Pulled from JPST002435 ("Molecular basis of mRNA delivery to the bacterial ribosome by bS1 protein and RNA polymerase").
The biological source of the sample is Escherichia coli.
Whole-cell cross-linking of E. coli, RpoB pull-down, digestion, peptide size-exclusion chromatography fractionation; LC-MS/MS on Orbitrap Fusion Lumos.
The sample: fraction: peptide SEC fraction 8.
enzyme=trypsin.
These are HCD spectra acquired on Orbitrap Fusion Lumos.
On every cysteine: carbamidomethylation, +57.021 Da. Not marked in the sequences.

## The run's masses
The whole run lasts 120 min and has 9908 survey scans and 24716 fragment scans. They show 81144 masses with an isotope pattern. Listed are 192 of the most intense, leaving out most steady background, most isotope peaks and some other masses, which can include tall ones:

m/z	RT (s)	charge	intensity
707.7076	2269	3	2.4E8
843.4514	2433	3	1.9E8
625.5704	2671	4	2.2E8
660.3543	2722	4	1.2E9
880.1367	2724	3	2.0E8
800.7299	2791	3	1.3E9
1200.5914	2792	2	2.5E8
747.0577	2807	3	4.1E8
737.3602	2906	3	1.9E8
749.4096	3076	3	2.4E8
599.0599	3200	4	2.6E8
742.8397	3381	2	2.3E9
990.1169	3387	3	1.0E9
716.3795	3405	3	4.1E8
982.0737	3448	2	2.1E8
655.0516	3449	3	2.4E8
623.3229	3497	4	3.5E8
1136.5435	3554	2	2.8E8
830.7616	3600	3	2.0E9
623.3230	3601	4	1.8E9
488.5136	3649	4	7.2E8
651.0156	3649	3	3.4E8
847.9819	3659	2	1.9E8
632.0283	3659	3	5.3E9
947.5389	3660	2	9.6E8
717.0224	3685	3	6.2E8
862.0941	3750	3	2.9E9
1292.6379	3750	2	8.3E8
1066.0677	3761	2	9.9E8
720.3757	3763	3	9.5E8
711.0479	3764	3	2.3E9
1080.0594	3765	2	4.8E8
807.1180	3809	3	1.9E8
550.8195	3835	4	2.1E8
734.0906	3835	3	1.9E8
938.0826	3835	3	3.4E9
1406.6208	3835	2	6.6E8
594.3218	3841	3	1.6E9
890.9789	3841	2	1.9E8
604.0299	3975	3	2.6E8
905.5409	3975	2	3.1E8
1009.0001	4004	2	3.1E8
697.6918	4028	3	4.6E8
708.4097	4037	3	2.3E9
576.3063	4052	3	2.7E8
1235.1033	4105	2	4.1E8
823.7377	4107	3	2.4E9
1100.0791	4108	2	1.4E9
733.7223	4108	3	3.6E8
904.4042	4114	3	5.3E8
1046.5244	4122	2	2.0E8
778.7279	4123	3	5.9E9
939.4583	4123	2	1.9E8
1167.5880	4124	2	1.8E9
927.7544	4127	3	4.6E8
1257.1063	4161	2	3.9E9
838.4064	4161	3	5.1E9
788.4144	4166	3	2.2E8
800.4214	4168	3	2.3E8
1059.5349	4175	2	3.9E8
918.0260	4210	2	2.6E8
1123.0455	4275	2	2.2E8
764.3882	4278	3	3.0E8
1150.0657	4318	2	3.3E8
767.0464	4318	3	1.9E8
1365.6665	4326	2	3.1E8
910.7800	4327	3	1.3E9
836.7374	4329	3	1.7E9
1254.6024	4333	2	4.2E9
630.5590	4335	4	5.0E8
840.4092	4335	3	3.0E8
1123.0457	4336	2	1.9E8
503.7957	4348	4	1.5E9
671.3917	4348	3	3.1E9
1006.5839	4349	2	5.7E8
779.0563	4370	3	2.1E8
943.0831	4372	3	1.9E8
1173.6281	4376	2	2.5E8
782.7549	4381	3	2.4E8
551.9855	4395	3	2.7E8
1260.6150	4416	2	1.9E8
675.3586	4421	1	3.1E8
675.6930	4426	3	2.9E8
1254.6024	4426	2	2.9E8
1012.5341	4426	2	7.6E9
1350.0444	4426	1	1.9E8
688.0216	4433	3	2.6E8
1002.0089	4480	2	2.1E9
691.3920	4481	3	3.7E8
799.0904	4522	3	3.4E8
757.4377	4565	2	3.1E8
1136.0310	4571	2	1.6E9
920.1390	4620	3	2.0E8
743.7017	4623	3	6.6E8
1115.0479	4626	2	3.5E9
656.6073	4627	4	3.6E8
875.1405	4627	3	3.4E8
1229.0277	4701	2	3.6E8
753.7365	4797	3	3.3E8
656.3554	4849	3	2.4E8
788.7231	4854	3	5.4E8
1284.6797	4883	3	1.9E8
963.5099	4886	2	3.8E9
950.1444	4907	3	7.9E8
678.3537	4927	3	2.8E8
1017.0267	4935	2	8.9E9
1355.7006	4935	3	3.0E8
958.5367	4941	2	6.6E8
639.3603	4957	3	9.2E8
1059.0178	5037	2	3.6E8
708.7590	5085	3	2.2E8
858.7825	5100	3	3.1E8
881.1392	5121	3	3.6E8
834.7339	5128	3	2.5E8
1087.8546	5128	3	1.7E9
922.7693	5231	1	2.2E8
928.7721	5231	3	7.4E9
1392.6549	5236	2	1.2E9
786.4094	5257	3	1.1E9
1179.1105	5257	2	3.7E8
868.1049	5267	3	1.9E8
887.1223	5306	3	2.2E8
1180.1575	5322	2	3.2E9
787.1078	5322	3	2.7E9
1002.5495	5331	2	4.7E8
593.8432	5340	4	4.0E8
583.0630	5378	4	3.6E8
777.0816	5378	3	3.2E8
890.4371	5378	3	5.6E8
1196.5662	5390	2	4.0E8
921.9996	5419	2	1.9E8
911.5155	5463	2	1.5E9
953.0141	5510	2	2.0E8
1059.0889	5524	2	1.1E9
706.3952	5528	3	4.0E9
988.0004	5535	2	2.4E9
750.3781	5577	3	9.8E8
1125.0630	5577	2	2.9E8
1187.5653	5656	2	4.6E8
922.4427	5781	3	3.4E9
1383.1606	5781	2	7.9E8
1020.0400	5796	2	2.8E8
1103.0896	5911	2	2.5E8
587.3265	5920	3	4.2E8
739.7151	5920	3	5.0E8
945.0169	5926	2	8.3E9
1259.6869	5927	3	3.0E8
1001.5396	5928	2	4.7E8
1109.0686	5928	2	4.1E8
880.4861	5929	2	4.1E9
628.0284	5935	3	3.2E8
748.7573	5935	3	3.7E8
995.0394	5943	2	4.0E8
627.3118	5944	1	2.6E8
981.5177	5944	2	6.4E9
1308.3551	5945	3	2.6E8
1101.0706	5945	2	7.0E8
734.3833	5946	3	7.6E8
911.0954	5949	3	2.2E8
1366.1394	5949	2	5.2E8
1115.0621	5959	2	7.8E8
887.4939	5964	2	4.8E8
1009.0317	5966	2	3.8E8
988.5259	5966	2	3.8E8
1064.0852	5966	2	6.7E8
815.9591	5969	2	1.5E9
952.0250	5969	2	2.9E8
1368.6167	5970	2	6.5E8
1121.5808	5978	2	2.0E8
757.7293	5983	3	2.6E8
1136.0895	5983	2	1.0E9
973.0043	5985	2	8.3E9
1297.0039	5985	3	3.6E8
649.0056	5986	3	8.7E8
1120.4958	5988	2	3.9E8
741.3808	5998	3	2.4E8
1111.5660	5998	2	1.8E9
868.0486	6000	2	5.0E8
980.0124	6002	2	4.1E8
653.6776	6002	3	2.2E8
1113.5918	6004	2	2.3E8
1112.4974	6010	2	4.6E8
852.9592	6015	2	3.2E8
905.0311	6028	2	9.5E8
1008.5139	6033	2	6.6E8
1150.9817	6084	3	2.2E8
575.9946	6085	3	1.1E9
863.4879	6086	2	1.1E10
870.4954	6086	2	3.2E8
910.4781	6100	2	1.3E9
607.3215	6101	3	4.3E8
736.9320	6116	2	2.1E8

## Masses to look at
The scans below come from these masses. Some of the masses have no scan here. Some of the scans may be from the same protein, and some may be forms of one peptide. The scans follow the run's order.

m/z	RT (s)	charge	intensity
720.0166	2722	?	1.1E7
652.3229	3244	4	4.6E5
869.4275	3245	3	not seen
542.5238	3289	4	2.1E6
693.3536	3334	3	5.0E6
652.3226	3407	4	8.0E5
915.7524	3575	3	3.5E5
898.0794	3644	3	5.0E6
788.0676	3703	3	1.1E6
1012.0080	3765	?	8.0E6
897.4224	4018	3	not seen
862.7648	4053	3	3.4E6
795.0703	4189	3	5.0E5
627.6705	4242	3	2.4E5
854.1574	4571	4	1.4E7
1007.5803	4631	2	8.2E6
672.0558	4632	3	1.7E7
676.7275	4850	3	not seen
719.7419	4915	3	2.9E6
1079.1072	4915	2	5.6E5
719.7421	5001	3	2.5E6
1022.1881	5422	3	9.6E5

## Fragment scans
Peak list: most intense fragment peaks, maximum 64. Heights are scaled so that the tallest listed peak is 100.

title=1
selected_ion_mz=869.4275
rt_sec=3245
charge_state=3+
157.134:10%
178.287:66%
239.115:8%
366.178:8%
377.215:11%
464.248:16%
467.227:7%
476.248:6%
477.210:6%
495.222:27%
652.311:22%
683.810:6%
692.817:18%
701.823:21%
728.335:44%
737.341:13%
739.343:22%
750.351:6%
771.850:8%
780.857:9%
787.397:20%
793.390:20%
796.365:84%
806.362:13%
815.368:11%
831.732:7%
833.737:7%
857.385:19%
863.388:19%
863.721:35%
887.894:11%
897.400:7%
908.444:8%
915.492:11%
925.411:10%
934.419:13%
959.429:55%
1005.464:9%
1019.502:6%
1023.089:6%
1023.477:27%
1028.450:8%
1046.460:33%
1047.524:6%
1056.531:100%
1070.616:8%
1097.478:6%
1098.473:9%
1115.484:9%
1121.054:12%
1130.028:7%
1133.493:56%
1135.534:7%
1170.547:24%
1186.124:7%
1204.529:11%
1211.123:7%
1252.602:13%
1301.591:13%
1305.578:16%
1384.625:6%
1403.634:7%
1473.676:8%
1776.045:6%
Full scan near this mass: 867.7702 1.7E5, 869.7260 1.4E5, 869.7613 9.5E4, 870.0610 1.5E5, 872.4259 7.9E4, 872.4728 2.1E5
Interpreted peaks: 476.248 [y4], 787.397 [y7], 915.492 [y8], 1056.531 [y19(2+)], 1121.054 [y20(2+)], 793.390 [y21(3+)], 831.732 [y22(3+)], 366.178 [b3], 495.222 [b4], 750.351 [b7], 1135.534 [b10], 1047.524 [y19-H2O(2+)], 477.210 [b4-H2O], 467.227 [a4]
Peptide call: LDHEPSAE[Methyl]EIAEQLDKPVDDVSR
How sure: 0.20
Alternative assignments: LDHEPSAEE[Methyl]IAEQLDKPVDDVSR [0.20]
These differ only in where the modification sits.

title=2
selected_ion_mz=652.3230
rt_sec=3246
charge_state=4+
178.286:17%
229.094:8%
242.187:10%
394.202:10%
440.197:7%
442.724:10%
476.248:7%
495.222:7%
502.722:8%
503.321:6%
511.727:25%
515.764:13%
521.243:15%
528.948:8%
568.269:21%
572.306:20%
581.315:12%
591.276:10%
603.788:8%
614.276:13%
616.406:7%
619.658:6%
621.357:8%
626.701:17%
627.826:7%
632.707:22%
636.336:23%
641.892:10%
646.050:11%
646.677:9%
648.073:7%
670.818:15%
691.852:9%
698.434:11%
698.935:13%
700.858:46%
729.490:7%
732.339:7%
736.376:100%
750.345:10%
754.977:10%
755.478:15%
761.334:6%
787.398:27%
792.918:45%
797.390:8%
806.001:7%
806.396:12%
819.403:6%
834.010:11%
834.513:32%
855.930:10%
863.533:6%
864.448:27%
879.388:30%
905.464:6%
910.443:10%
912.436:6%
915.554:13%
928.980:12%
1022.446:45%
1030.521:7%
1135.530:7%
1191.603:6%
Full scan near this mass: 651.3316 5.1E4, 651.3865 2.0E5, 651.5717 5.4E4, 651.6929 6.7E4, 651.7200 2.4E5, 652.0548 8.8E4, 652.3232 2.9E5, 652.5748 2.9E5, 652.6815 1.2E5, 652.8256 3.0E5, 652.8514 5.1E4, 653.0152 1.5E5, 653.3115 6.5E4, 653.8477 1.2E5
Interpreted peaks: 476.248 [y4], 591.276 [y5], 787.398 [y7], 394.202 [y7(2+)], 1030.521 [y9], 515.764 [y9(2+)], 572.306 [y10(2+)], 636.336 [y11(2+)], 700.858 [y12(2+)], 736.376 [y13(2+)], 792.918 [y14(2+)], 528.948 [y14(3+)], 864.448 [y15(2+)], 495.222 [b4], 750.345 [b7], 879.388 [b8], 440.197 [b8(2+)], 1022.446 [b9], 511.727 [b9(2+)], 1135.530 [b10], 568.269 [b10(2+)], 603.788 [b11(2+)], 732.339 [b13(2+)], 910.443 [b16(2+)], 627.826 [y11-NH3(2+)], 691.852 [y12-H2O(2+)], 855.930 [y15-NH3(2+)], 502.722 [b9-H2O(2+)]
Peptide call: LDHEPSAEE[Methyl]IAEQLDKPVDDVSR
How sure: 0.90

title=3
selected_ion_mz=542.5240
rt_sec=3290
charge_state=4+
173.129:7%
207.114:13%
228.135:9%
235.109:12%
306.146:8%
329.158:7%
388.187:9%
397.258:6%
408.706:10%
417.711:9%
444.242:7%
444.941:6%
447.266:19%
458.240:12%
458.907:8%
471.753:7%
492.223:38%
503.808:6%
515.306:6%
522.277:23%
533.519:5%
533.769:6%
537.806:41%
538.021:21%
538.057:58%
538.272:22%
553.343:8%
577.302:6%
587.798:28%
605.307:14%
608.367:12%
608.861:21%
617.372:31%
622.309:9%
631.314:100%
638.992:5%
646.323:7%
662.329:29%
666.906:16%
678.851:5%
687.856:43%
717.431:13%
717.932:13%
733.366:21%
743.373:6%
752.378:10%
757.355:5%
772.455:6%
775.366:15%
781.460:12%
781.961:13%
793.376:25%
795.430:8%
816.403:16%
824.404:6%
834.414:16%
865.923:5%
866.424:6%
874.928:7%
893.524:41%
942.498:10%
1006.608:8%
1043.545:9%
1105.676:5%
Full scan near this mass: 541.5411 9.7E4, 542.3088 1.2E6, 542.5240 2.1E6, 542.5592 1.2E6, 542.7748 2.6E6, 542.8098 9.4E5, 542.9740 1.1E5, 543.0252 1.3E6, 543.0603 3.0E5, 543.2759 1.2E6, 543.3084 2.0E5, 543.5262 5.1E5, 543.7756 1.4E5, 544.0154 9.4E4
Interpreted peaks: 397.258 [y3], 795.430 [y6], 942.498 [y7], 471.753 [y7(2+)], 1043.545 [y8], 522.277 [y8(2+)], 587.798 [y9(2+)], 631.314 [y10(2+)], 687.856 [y11(2+)], 458.907 [y11(3+)], 752.378 [y12(2+)], 824.404 [y14(2+)], 874.928 [y15(2+)], 235.109 [b2], 306.146 [b3], 577.302 [b6], 793.376 [b8], 622.309 [y10-H2O(2+)], 678.851 [y11-H2O(2+)], 743.373 [y12-H2O(2+)], 865.923 [y15-H2O(2+)], 646.323 [b7-H2O], 775.366 [b8-H2O], 207.114 [a2], 538.021 [parent-H2O(4+)], 538.272 [parent-NH3(4+)], 866.424 [y15-H2O(2+) M+1]
Peptide call: YAALTGSELSMTFNFHHLK
How sure: 0.99
Apparently also in the isolation window: RGDYLGATVQVIPHITNAIK/4 at m/z 542.31, with 329.158 [b3], 492.223 [b4], 605.307 [b5], 662.329 [b6], 733.366 [b7], 834.414 [b8], 893.524 [y8], 1006.608 [y9], 1105.676 [y10]

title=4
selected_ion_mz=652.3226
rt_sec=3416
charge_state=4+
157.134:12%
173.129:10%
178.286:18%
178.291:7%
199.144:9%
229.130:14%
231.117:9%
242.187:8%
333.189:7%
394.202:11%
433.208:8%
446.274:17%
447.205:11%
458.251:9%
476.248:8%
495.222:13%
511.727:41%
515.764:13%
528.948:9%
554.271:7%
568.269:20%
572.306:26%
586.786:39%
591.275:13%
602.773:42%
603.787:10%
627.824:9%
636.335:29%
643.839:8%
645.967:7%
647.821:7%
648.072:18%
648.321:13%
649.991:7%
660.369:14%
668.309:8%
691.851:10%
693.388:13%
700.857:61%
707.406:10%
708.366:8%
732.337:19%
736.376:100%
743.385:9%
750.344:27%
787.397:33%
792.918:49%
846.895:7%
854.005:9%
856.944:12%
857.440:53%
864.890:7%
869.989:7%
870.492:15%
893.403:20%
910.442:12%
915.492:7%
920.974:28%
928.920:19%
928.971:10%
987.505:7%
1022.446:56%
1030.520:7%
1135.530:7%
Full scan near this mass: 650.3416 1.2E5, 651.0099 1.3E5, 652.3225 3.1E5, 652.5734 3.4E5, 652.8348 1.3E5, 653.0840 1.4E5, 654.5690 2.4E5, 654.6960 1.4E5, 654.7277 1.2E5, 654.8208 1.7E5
Same precursor as scan 2, but 3 min later. A modification may sit on another residue here, which would move the fragments between the two sites. Recurring here: scan 2's y9, y9(2+), y10(2+), y11(2+), y12(2+), y13(2+), y14(2+) and y14(3+).
Interpreted peaks: 476.248 [y4], 591.275 [y5], 787.397 [y7], 394.202 [y7(2+)], 915.492 [y8], 458.251 [y8(2+)], 1030.520 [y9], 515.764 [y9(2+)], 572.306 [y10(2+)], 636.335 [y11(2+)], 700.857 [y12(2+)], 736.376 [y13(2+)], 792.918 [y14(2+)], 528.948 [y14(3+)], 857.440 [y15(2+)], 928.971 [y16(2+)], 495.222 [b4], 750.344 [b7], 893.403 [b8], 447.205 [b8(2+)], 1022.446 [b9], 511.727 [b9(2+)], 1135.530 [b10], 568.269 [b10(2+)], 603.787 [b11(2+)], 668.309 [b12(2+)], 732.337 [b13(2+)], 910.442 [b16(2+)], 627.824 [y11-NH3(2+)], 691.851 [y12-H2O(2+)], 647.821 [parent-H2O(4+)], 648.072 [parent-NH3(4+)], 648.321 [parent-NH3(4+) M+1]
Peptide call: LDHEPSAE[Methyl]EIAEQLDKPVDDVSR
How sure: 0.90

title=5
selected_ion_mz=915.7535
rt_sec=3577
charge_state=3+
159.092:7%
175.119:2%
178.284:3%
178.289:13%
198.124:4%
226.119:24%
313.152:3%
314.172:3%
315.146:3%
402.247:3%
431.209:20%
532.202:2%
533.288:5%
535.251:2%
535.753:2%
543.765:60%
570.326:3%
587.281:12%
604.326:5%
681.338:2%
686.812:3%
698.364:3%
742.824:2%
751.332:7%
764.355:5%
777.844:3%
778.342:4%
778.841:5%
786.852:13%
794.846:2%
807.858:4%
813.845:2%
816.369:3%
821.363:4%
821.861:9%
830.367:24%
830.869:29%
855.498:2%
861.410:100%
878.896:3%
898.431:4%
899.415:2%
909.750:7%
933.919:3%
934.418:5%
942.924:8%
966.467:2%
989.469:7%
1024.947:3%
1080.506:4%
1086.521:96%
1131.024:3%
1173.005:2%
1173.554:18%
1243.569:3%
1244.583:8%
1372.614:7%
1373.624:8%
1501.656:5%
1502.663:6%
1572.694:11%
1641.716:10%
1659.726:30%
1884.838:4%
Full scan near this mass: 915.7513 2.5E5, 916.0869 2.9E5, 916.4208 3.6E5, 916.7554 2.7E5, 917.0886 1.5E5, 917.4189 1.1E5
Interpreted peaks: 175.119 [y1], 402.247 [y3], 533.288 [y4], 604.326 [y5], 764.355 [y6], 861.410 [y7], 431.209 [y7(2+)], 989.469 [y8], 1086.521 [y9], 543.765 [y9(2+)], 1173.554 [y10], 587.281 [y10(2+)], 1244.583 [y11], 1373.624 [y12], 698.364 [b6], 966.467 [b8], 1080.506 [b9], 1243.569 [b10], 1372.614 [b11], 686.812 [b11(2+)], 1501.656 [b12], 751.332 [b12(2+)], 1572.694 [b13], 786.852 [b13(2+)], 1659.726 [b14], 830.367 [b14(2+)], 878.896 [b15(2+)], 1884.838 [b16], 942.924 [b16(2+)], 535.251 [y9-NH3(2+)], 681.338 [b6-NH3], 742.824 [b12-NH3(2+)], 777.844 [b13-H2O(2+)], 778.342 [b13-NH3(2+)], 1641.716 [b14-H2O], 821.363 [b14-H2O(2+)], 821.861 [b14-NH3(2+)], 933.919 [b16-H2O(2+)], 934.418 [b16-NH3(2+)], 909.750 [parent-H2O(3+)], 198.124 [int PQ-CO], 226.119 [int PQ], 313.152 [int SPQ], 315.146 [int WQ], 159.092 [imm(W)], 535.753 [y9-NH3(2+) M+1], 778.841 [b13-NH3(2+) M+1], 830.869 [b14(2+) M+1], 1502.663 [b12 M+1]
Peptide call: GNWQLVMHNYEEASPQPCAMNLR
How sure: 0.99

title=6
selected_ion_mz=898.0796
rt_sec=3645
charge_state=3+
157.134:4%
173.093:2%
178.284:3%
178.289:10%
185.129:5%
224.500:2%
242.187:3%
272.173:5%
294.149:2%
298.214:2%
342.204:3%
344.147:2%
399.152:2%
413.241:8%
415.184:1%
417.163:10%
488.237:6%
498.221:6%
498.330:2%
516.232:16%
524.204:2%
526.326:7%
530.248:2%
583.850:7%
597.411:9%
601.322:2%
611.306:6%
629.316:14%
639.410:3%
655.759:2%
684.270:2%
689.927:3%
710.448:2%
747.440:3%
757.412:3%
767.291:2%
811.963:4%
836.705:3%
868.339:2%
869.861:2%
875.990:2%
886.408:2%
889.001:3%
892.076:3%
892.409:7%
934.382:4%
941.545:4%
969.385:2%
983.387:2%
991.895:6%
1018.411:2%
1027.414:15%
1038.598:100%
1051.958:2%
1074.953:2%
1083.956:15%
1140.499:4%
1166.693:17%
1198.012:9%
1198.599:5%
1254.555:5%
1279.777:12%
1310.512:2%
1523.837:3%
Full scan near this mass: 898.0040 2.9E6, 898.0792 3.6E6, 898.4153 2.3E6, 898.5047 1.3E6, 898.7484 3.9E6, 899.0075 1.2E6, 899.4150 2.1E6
Interpreted peaks: 294.149 [y2], 524.204 [y4], 767.291 [y6], 868.339 [y7], 969.385 [y8], 1310.512 [y11], 655.759 [y11(2+)], 684.270 [y12(2+)], 869.861 [y15(2+)], 934.382 [y16(2+)], 991.895 [y17(2+)], 1027.414 [y18(2+)], 1083.956 [y19(2+)], 1140.499 [y20(2+)], 1198.012 [y21(2+)], 1254.555 [y22(2+)], 836.705 [y22(3+)], 185.129 [b2], 298.214 [b3], 413.241 [b4], 526.326 [b5], 639.410 [b6], 710.448 [b7], 983.387 [y17-NH3(2+)], 1018.411 [y18-H2O(2+)], 1051.958 [y19-CH4SO(2+)], 1074.953 [y19-H2O(2+)], 157.134 [a2], 498.330 [a5], 892.076 [parent-H2O(3+)], 892.409 [parent-NH3(3+)], 342.204 [int LLD], 399.152 [int GPED]
Peptide call: ALLDILADEKENGPEDTTQDDDM[Oxidation]K
How sure: 0.99

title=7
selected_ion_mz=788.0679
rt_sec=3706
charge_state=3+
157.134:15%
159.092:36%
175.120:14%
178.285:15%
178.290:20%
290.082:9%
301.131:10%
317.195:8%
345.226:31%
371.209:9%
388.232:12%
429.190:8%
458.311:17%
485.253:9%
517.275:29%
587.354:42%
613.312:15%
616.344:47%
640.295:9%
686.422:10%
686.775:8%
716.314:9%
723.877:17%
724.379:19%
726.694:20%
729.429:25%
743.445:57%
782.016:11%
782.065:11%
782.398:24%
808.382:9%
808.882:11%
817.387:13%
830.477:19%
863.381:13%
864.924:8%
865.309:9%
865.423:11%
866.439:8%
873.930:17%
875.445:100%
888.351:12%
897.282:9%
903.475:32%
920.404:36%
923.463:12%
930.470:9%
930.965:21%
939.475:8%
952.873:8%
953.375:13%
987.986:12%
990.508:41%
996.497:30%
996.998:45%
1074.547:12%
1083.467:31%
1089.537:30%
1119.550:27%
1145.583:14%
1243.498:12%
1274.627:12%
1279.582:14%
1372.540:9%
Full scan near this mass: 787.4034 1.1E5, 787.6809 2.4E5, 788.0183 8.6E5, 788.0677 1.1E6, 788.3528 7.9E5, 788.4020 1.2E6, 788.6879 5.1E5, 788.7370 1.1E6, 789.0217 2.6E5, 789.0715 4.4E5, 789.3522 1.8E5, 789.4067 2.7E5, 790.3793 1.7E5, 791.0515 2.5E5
Interpreted peaks: 175.120 [y1], 317.195 [y3], 388.232 [y4], 517.275 [y5], 616.344 [y6], 729.429 [y7], 830.477 [y8], 1074.547 [y10], 1145.583 [y11], 1274.627 [y12], 875.445 [y17(2+)], 939.475 [y18(2+)], 996.497 [y19(2+)], 1089.537 [y20(2+)], 726.694 [y20(3+)], 371.209 [b3], 485.253 [b4], 613.312 [b5], 817.387 [b15(2+)], 873.930 [b16(2+)], 923.463 [b17(2+)], 987.986 [b18(2+)], 866.439 [y17-H2O(2+)], 930.470 [y18-H2O(2+)], 930.965 [y18-NH3(2+)], 808.382 [b15-H2O(2+)], 808.882 [b15-NH3(2+)], 864.924 [b16-H2O(2+)], 865.423 [b16-NH3(2+)], 157.134 [a2], 782.065 [parent-H2O(3+)], 782.398 [parent-NH3(3+)], 301.131 [int WN], 429.190 [int WNQ], 159.092 [imm(W)], 996.998 [y19(2+) M+1]
Peptide call: ALWNQPAGHLEADETLVEAAAR
How sure: 0.99
Apparently also in the isolation window: KVEDEDFGYCESCGVEIGIR/3 at m/z 788.02, with 345.226 [y3], 458.311 [y4], 587.354 [y5], 686.422 [y6], 716.314 [b6], 743.445 [y7], 863.381 [b7], 903.475 [y8], 920.404 [b8], 990.508 [y9], 1083.467 [b9], 1119.550 [y10], 1243.498 [b10], 1279.582 [y11], 1372.540 [b11]

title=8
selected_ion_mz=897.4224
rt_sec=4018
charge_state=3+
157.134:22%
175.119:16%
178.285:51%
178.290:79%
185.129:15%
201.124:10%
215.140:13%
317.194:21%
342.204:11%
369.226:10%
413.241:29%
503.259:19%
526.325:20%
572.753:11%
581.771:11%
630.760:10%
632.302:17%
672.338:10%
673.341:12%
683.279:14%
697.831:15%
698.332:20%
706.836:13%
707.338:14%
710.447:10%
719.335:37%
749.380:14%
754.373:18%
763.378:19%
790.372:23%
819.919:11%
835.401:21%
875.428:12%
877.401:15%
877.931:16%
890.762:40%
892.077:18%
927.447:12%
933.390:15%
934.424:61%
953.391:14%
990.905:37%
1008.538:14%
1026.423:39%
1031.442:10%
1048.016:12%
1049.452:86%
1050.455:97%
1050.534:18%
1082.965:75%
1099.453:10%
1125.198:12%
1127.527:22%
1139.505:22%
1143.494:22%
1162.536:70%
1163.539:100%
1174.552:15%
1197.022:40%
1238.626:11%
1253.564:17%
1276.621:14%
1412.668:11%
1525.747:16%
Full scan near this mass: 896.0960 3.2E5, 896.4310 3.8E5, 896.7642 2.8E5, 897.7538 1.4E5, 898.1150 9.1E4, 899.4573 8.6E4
Interpreted peaks: 953.391 [y8], 683.279 [y12(2+)], 933.390 [y16(2+)], 990.905 [y17(2+)], 1026.423 [y18(2+)], 1082.965 [y19(2+)], 1139.505 [y20(2+)], 1197.022 [y21(2+)], 1253.564 [y22(2+)], 185.129 [b2], 413.241 [b4], 526.325 [b5], 710.447 [b7], 157.134 [a2], 342.204 [int LLD]
Peptide call: ALLDILADEKENGPE[Methyl]DTTQDDDMK
How sure: 0.20
Alternative assignments: ALLDILADEKENGPED[Methyl]TTQDDDMK [0.10]; ALLDILADE[Methyl]KENGPEDTTQDDDMK [0.05]; ALLDILADEKE[Methyl]NGPEDTTQDDDMK [0.05]
These differ only in where the modification sits.

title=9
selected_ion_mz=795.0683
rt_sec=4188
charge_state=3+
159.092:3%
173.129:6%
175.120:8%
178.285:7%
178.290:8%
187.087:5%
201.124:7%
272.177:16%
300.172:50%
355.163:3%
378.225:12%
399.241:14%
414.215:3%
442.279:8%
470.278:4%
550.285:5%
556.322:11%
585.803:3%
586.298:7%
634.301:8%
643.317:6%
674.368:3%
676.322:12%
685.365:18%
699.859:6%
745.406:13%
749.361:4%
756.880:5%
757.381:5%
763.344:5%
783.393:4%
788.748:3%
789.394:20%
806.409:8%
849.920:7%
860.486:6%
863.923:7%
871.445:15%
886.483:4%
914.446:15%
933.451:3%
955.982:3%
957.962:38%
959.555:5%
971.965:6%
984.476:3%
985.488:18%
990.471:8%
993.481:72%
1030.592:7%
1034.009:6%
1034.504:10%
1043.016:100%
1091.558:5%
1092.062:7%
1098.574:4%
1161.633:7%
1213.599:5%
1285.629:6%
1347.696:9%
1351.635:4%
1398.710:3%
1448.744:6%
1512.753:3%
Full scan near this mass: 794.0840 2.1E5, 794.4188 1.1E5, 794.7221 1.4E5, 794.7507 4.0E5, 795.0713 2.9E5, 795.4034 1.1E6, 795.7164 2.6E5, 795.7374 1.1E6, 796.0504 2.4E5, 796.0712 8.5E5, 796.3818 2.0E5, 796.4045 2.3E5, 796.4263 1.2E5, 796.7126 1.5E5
Interpreted peaks: 175.120 [y1], 442.279 [y4], 556.322 [y5], 685.365 [y6], 871.445 [y7], 985.488 [y8], 1098.574 [y9], 1213.599 [y10], 414.215 [b3], 674.368 [b5], 745.406 [b6], 550.285 [b9(2+)], 585.803 [b10(2+)], 1285.629 [b11], 643.317 [b11(2+)], 1398.710 [b12], 699.859 [b12(2+)], 1512.753 [b13], 756.880 [b13(2+)], 849.920 [b14(2+)], 914.446 [b15(2+)], 789.394 [parent-NH3(3+)], 355.163 [int PEQ], 159.092 [imm(W)], 757.381 [b13(2+) M+1]
Peptide call: YLHLFAPEQADLNWENPAVR
How sure: 0.99

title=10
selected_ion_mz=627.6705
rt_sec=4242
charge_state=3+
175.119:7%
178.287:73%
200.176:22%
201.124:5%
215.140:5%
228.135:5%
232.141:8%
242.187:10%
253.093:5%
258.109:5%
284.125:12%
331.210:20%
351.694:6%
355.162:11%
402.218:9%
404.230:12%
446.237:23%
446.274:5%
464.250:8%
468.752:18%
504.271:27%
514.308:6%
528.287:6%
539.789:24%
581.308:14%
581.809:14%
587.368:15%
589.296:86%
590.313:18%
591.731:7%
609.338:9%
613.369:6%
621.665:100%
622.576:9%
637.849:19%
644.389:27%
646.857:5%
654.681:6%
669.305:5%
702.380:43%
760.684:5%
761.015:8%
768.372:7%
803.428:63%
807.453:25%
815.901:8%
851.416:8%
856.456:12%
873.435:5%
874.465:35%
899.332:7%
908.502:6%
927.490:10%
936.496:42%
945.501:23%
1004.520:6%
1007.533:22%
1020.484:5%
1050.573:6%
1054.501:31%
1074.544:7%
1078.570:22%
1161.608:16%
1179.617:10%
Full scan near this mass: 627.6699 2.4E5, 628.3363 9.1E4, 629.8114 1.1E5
Interpreted peaks: 175.119 [y1], 232.141 [y2], 331.210 [y3], 446.237 [y4], 589.296 [y5], 702.380 [y6], 351.694 [y6(2+)], 803.428 [y7], 402.218 [y7(2+)], 874.465 [y8], 945.501 [y9], 1074.544 [y10], 587.368 [b5], 644.389 [b6], 807.453 [b7], 404.230 [b7(2+)], 936.496 [b8], 468.752 [b8(2+)], 1007.533 [b9], 504.271 [b9(2+)], 1078.570 [b10], 539.789 [b10(2+)], 1179.617 [b11], 590.313 [b11(2+)], 646.857 [b12(2+)], 856.456 [y8-H2O], 927.490 [y9-H2O], 464.250 [y9-H2O(2+)], 1161.608 [b11-H2O], 581.308 [b11-H2O(2+)], 637.849 [b12-H2O(2+)], 908.502 [a8], 1050.573 [a10], 621.665 [parent-H2O(3+)], 215.140 [int TL], 581.809 [b11-H2O(2+) M+1]
Peptide call: RFGLLGYEAATLE[Methyl]DVGR
How sure: 0.90

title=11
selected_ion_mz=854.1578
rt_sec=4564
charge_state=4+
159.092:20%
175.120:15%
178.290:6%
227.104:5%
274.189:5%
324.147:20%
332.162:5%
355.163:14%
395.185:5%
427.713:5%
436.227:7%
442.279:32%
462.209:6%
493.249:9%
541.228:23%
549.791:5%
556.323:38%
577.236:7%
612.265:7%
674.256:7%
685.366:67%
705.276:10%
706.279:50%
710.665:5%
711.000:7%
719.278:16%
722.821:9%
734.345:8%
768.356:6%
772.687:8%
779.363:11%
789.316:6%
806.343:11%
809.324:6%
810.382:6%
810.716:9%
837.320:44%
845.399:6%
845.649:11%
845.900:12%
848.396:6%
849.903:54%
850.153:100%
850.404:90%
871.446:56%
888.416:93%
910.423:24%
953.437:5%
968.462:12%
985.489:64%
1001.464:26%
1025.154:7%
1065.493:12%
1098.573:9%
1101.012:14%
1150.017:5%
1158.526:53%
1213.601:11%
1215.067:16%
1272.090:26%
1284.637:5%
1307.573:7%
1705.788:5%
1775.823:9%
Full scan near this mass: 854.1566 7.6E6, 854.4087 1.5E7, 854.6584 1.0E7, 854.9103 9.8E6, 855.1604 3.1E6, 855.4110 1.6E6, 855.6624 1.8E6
Against scan 9, this peptide measures about 1030.42 Da heavier. Shared peaks include scan 9's y1, y4, y5, y6, y7, y8, y9 and y10. Shifted by that mass, divided by the ion's charge: that scan's b6 to 1775.823 (b14 here), b9(2+) to 1065.493 (b17(2+) here), b10(2+) to 1101.012 (b18(2+) here), b11(2+) to 1158.526 (b19(2+) here), b12(2+) to 1215.067 (b20(2+) here).
Interpreted peaks: 175.120 [y1], 274.189 [y2], 442.279 [y4], 556.323 [y5], 685.366 [y6], 871.446 [y7], 436.227 [y7(2+)], 985.489 [y8], 493.249 [y8(2+)], 1098.573 [y9], 549.791 [y9(2+)], 1213.601 [y10], 1284.637 [y11], 324.147 [b2], 395.185 [b3], 1307.573 [b10], 722.821 [b11(2+)], 779.363 [b12(2+)], 1775.823 [b14], 888.416 [b14(2+)], 1001.464 [b16(2+)], 1065.493 [b17(2+)], 710.665 [b17(3+)], 1101.012 [b18(2+)], 734.345 [b18(3+)], 1158.526 [b19(2+)], 772.687 [b19(3+)], 1215.067 [b20(2+)], 810.382 [b20(3+)], 1272.090 [b21(2+)], 848.396 [b21(3+)], 910.423 [b22(3+)], 953.437 [b23(3+)], 427.713 [y7-NH3(2+)], 968.462 [y8-NH3], 1150.017 [b19-NH3(2+)], 849.903 [parent-NH3(4+)], 227.104 [int PE], 355.163 [int PEQ], 541.228 [int PEQAD], 159.092 [imm(W)], 711.000 [b17(3+) M+1], 810.716 [b20(3+) M+1], 850.153 [parent-NH3(4+) M+1], 850.404 [parent-NH3(4+) M+2]
Peptide call: WHAESEQYYLHLFAPEQADLNWENPAVR
How sure: 0.99

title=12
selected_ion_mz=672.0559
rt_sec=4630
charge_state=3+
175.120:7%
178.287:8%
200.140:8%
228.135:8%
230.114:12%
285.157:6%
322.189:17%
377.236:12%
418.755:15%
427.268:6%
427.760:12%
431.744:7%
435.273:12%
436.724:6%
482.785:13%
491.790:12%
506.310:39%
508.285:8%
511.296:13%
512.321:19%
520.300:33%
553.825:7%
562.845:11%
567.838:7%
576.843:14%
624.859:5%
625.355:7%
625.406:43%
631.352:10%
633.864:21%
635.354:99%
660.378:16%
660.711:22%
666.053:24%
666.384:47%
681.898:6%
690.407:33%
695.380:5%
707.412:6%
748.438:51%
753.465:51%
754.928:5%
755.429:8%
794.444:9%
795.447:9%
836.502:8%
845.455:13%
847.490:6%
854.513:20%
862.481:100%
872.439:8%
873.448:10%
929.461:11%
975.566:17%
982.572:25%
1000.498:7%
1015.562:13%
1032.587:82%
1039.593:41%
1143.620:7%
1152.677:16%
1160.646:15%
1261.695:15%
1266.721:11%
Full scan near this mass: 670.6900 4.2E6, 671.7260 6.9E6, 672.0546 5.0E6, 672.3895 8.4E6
Interpreted peaks: 175.120 [y1], 322.189 [y2], 435.273 [y3], 506.310 [y4], 635.354 [y5], 748.438 [y6], 862.481 [y7], 431.744 [y7(2+)], 975.566 [y8], 1032.587 [y9], 1160.646 [y10], 1261.695 [y11], 631.352 [y11(2+)], 695.380 [y12(2+)], 512.321 [b4], 625.406 [b5], 753.465 [b6], 377.236 [b6(2+)], 854.513 [b7], 427.760 [b7(2+)], 982.572 [b8], 491.790 [b8(2+)], 1039.593 [b9], 520.300 [b9(2+)], 1152.677 [b10], 576.843 [b10(2+)], 1266.721 [b11], 633.864 [b11(2+)], 690.407 [b12(2+)], 754.928 [b13(2+)], 845.455 [y7-NH3], 1015.562 [y9-NH3], 508.285 [y9-NH3(2+)], 1143.620 [y10-NH3], 836.502 [b7-H2O], 418.755 [b7-H2O(2+)], 482.785 [b8-H2O(2+)], 511.296 [b9-H2O(2+)], 567.838 [b10-H2O(2+)], 624.859 [b11-H2O(2+)], 625.355 [b11-NH3(2+)], 681.898 [b12-NH3(2+)], 666.053 [parent-H2O(3+)], 666.384 [parent-NH3(3+)], 200.140 [int LN-CO], 228.135 [int LN], 230.114 [int QT], 285.157 [int GLN], 755.429 [b13(2+) M+1]
Peptide call: LREILQTQGLNIEALFR
How sure: 0.99

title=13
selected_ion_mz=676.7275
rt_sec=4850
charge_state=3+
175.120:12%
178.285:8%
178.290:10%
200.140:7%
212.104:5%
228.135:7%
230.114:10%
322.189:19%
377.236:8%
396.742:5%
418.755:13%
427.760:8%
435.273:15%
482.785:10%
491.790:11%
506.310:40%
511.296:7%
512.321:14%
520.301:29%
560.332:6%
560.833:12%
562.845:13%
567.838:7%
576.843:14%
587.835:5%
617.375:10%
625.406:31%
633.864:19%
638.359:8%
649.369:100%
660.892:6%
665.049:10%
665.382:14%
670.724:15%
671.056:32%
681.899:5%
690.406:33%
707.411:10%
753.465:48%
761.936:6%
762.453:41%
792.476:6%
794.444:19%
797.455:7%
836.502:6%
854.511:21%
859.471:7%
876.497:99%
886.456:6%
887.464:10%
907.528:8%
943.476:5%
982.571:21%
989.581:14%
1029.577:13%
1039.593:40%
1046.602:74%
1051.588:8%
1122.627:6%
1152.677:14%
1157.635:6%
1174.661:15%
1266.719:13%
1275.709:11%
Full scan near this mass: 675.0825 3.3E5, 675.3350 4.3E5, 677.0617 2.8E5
Relative to scan 12, this peptide measures about 14.01 Da heavier. Recurring here: that scan's b10(2+), b11, b11(2+), b12(2+), y1, y2, y3 and y4. Shifted by that mass, divided by the ion's charge: scan 12's b13(2+) to 761.936, y5 to 649.369, y6 to 762.453, y7 to 876.497, y8 to 989.581.
Interpreted peaks: 175.120 [y1], 322.189 [y2], 435.273 [y3], 506.310 [y4], 649.369 [y5], 762.453 [y6], 876.497 [y7], 989.581 [y8], 1046.602 [y9], 1174.661 [y10], 587.835 [y10(2+)], 1275.709 [y11], 638.359 [y11(2+)], 512.321 [b4], 625.406 [b5], 753.465 [b6], 377.236 [b6(2+)], 854.511 [b7], 427.760 [b7(2+)], 982.571 [b8], 491.790 [b8(2+)], 1039.593 [b9], 520.301 [b9(2+)], 1152.677 [b10], 576.843 [b10(2+)], 1266.719 [b11], 633.864 [b11(2+)], 690.406 [b12(2+)], 761.936 [b13(2+)], 797.455 [b14(2+)], 859.471 [y7-NH3], 1029.577 [y9-NH3], 1157.635 [y10-NH3], 836.502 [b7-H2O], 418.755 [b7-H2O(2+)], 482.785 [b8-H2O(2+)], 511.296 [b9-H2O(2+)], 567.838 [b10-H2O(2+)], 681.899 [b12-NH3(2+)], 670.724 [parent-H2O(3+)], 671.056 [parent-NH3(3+)], 200.140 [int LN-CO], 212.104 [int QT-H2O], 228.135 [int LN], 230.114 [int QT]
Peptide call: LREILQTQGLNIE[Methyl]ALFR
How sure: 0.90

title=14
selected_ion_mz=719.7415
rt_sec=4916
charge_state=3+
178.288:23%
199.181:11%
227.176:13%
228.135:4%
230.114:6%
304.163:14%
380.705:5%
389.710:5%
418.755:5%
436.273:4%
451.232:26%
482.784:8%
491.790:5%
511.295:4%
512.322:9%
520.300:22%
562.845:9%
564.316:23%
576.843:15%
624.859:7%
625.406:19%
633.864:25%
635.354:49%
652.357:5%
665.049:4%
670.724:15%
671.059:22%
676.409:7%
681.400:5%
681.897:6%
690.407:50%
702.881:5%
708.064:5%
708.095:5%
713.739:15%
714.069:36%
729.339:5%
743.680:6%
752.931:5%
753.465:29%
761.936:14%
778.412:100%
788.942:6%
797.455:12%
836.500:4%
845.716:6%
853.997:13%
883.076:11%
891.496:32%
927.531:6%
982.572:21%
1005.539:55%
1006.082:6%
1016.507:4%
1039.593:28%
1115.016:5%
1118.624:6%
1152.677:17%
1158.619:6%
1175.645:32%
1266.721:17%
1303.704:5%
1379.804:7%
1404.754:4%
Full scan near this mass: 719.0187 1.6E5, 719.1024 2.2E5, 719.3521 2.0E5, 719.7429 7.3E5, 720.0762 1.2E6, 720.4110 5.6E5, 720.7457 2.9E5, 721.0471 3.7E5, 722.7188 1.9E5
Relative to scan 13, this peptide measures about 129.04 Da heavier. The peaks in common include that scan's b9(2+), b10, b10(2+), b11, b11(2+), b12(2+), b13(2+) and b14(2+). Moved by the same mass: scan 13's y1 to 304.163 (y2 here), y2 to 451.232 (y3 here), y3 to 564.316 (y4 here), y4 to 635.354 (y5 here), y5 to 778.412 (y6 here).
Interpreted peaks: 304.163 [y2], 451.232 [y3], 564.316 [y4], 635.354 [y5], 778.412 [y6], 389.710 [y6(2+)], 891.496 [y7], 1005.539 [y8], 1118.624 [y9], 1175.645 [y10], 1303.704 [y11], 652.357 [y11(2+)], 1404.754 [y12], 702.881 [y12(2+)], 512.322 [b4], 625.406 [b5], 753.465 [b6], 982.572 [b8], 491.790 [b8(2+)], 1039.593 [b9], 520.300 [b9(2+)], 1152.677 [b10], 576.843 [b10(2+)], 1266.721 [b11], 633.864 [b11(2+)], 1379.804 [b12], 690.407 [b12(2+)], 761.936 [b13(2+)], 797.455 [b14(2+)], 853.997 [b15(2+)], 927.531 [b16(2+)], 380.705 [y6-H2O(2+)], 1158.619 [y10-NH3], 836.500 [b7-H2O], 418.755 [b7-H2O(2+)], 482.784 [b8-H2O(2+)], 511.295 [b9-H2O(2+)], 624.859 [b11-H2O(2+)], 681.400 [b12-H2O(2+)], 681.897 [b12-NH3(2+)], 752.931 [b13-H2O(2+)], 788.942 [b14-NH3(2+)], 713.739 [parent-H2O(3+)], 714.069 [parent-NH3(3+)], 199.181 [int IL-CO], 227.176 [int IL], 228.135 [int LN], 230.114 [int QT]
Peptide call: LREILQTQGLNIE[Methyl]ALFRE
How sure: 0.90

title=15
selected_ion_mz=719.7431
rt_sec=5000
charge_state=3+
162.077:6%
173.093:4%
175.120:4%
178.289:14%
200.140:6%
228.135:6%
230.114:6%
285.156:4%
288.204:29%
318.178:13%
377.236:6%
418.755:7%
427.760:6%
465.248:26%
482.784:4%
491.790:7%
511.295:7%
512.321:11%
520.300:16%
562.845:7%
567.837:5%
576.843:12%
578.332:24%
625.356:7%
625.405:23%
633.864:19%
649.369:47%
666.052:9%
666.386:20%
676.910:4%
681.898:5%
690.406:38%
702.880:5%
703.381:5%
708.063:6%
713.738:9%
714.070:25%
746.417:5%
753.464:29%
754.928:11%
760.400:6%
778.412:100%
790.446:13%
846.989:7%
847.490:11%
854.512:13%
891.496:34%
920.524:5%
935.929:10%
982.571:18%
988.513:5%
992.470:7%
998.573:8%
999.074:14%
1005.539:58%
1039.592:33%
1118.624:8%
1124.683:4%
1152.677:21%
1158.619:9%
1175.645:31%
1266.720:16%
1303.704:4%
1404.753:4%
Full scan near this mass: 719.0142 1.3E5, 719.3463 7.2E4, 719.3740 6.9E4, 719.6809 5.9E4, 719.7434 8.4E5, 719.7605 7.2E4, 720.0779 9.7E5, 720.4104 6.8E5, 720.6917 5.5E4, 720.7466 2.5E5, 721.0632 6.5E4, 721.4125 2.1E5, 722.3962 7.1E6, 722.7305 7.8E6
Same precursor as scan 14. A modification may sit on another residue here, which would move the fragments between the two sites. Recurring here: scan 14's y6, y7, y8, y9, y10, y11, y12 and y12(2+).
Interpreted peaks: 162.077 [y1], 318.178 [y2], 465.248 [y3], 578.332 [y4], 649.369 [y5], 778.412 [y6], 891.496 [y7], 1005.539 [y8], 1118.624 [y9], 1175.645 [y10], 1303.704 [y11], 1404.753 [y12], 702.880 [y12(2+)], 512.321 [b4], 625.405 [b5], 753.464 [b6], 377.236 [b6(2+)], 854.512 [b7], 427.760 [b7(2+)], 982.571 [b8], 491.790 [b8(2+)], 1039.592 [b9], 520.300 [b9(2+)], 1152.677 [b10], 576.843 [b10(2+)], 1266.720 [b11], 633.864 [b11(2+)], 690.406 [b12(2+)], 754.928 [b13(2+)], 790.446 [b14(2+)], 846.989 [b15(2+)], 920.524 [b16(2+)], 998.573 [b17(2+)], 760.400 [y6-H2O], 988.513 [y8-NH3], 1158.619 [y10-NH3], 418.755 [b7-H2O(2+)], 482.784 [b8-H2O(2+)], 511.295 [b9-H2O(2+)], 567.837 [b10-H2O(2+)], 625.356 [b11-NH3(2+)], 681.898 [b12-NH3(2+)], 746.417 [b13-NH3(2+)], 1124.683 [a10], 713.738 [parent-H2O(3+)], 714.070 [parent-NH3(3+)], 200.140 [int LN-CO], 228.135 [int LN], 230.114 [int QT], 285.156 [int GLN], 703.381 [y12(2+) M+1], 847.490 [b15(2+) M+1], 999.074 [b17(2+) M+1]
Peptide call: LREILQTQGLNIEALFRE[Methyl]
How sure: 0.90

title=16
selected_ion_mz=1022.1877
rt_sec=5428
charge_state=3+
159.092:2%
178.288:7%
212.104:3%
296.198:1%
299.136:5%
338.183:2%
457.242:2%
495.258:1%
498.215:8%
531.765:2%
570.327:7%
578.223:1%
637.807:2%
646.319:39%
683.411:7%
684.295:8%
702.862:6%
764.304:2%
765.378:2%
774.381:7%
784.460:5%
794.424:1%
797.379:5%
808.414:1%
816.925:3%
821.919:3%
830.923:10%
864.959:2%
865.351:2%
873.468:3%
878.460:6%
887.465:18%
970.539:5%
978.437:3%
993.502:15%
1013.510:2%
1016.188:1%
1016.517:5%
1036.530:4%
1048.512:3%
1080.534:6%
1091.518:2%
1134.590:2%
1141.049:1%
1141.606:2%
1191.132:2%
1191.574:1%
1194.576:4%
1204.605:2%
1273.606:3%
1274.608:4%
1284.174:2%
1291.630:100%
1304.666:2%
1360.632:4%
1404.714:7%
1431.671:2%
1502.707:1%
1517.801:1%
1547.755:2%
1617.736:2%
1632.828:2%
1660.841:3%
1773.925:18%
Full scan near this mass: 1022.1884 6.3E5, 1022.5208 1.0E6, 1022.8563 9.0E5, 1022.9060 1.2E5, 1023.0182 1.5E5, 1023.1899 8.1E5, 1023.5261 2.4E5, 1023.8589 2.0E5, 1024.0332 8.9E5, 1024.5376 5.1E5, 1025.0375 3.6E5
Interpreted peaks: 338.183 [y2], 498.215 [y3], 684.295 [y4], 797.379 [y5], 993.502 [y7], 1080.534 [y8], 1194.576 [y9], 1291.630 [y10], 646.319 [y10(2+)], 1404.714 [y11], 702.862 [y11(2+)], 1517.801 [y12], 1632.828 [y13], 1141.049 [y18(2+)], 1191.574 [y19(2+)], 457.242 [b4], 570.327 [b5], 683.411 [b6], 784.460 [b7], 970.539 [b8], 1141.606 [b10], 1304.666 [b11], 1547.755 [b13], 774.381 [b13(2+)], 1660.841 [b14], 830.923 [b14(2+)], 1773.925 [b15], 887.465 [b15(2+)], 1036.530 [b18(2+)], 1134.590 [b20(2+)], 1191.132 [b21(2+)], 1284.174 [b22(2+)], 531.765 [y8-H2O(2+)], 1274.608 [y10-NH3], 637.807 [y10-NH3(2+)], 765.378 [b13-H2O(2+)], 821.919 [b14-H2O(2+)], 878.460 [b15-H2O(2+)], 1016.188 [parent-H2O(3+)], 1016.517 [parent-NH3(3+)], 212.104 [int PN], 299.136 [int PNS], 495.258 [int PNSPV], 159.092 [imm(W)]
Peptide call: KQEAILTWGNYQDLLPNSPVLWCYR
How sure: 0.99

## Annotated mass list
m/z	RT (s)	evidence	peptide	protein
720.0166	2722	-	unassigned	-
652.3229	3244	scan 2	LDHEPSAEE[Methyl]IAEQLDKPVDDVSR	rpoS
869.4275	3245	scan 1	LDHEPSAE[Methyl]EIAEQLDKPVDDVSR (only a guess)	rpoS, if the peptide is right
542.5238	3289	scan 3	YAALTGSELSMTFNFHHLK	treC
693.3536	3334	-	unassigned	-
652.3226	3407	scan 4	LDHEPSAE[Methyl]EIAEQLDKPVDDVSR	rpoS
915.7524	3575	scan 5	GNWQLVMHNYEEASPQPCAMNLR	treC
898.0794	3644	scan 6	ALLDILADEKENGPEDTTQDDDM[Oxidation]K	rpoS
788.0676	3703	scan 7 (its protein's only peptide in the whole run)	ALWNQPAGHLEADETLVEAAAR	nudJ (rests on one peptide)
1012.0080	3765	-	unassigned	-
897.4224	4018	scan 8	ALLDILADEKENGPE[Methyl]DTTQDDDMK (only a guess)	rpoS, if the peptide is right
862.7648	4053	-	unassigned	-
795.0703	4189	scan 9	YLHLFAPEQADLNWENPAVR	treC
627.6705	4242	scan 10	RFGLLGYEAATLE[Methyl]DVGR	rpoS
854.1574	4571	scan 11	WHAESEQYYLHLFAPEQADLNWENPAVR	treC
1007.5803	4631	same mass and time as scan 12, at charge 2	LREILQTQGLNIEALFR	rpoS
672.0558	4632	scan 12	LREILQTQGLNIEALFR	rpoS
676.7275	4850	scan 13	LREILQTQGLNIE[Methyl]ALFR	rpoS
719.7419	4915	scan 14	LREILQTQGLNIE[Methyl]ALFRE	rpoS
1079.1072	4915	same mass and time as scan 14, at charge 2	LREILQTQGLNIE[Methyl]ALFRE	rpoS
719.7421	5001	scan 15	LREILQTQGLNIEALFRE[Methyl]	rpoS
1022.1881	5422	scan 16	KQEAILTWGNYQDLLPNSPVLWCYR	treC

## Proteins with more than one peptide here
- Scans 2, 4, 6, 10, 12, 13, 14 and 15: 5 peptides of RNA polymerase sigma factor RpoS (rpoS, P13445). These scans cover residues 189-211, 233-256, 277-293 and 313-330 of its 330 residues. Scans 1 and 8 may belong here too.
- Scans 3, 5, 9, 11 and 16: 5 peptides of Trehalose-6-phosphate hydrolase (treC, P28904). These scans cover residues 152-179, 263-281, 467-491 and 519-541 of its 551 residues.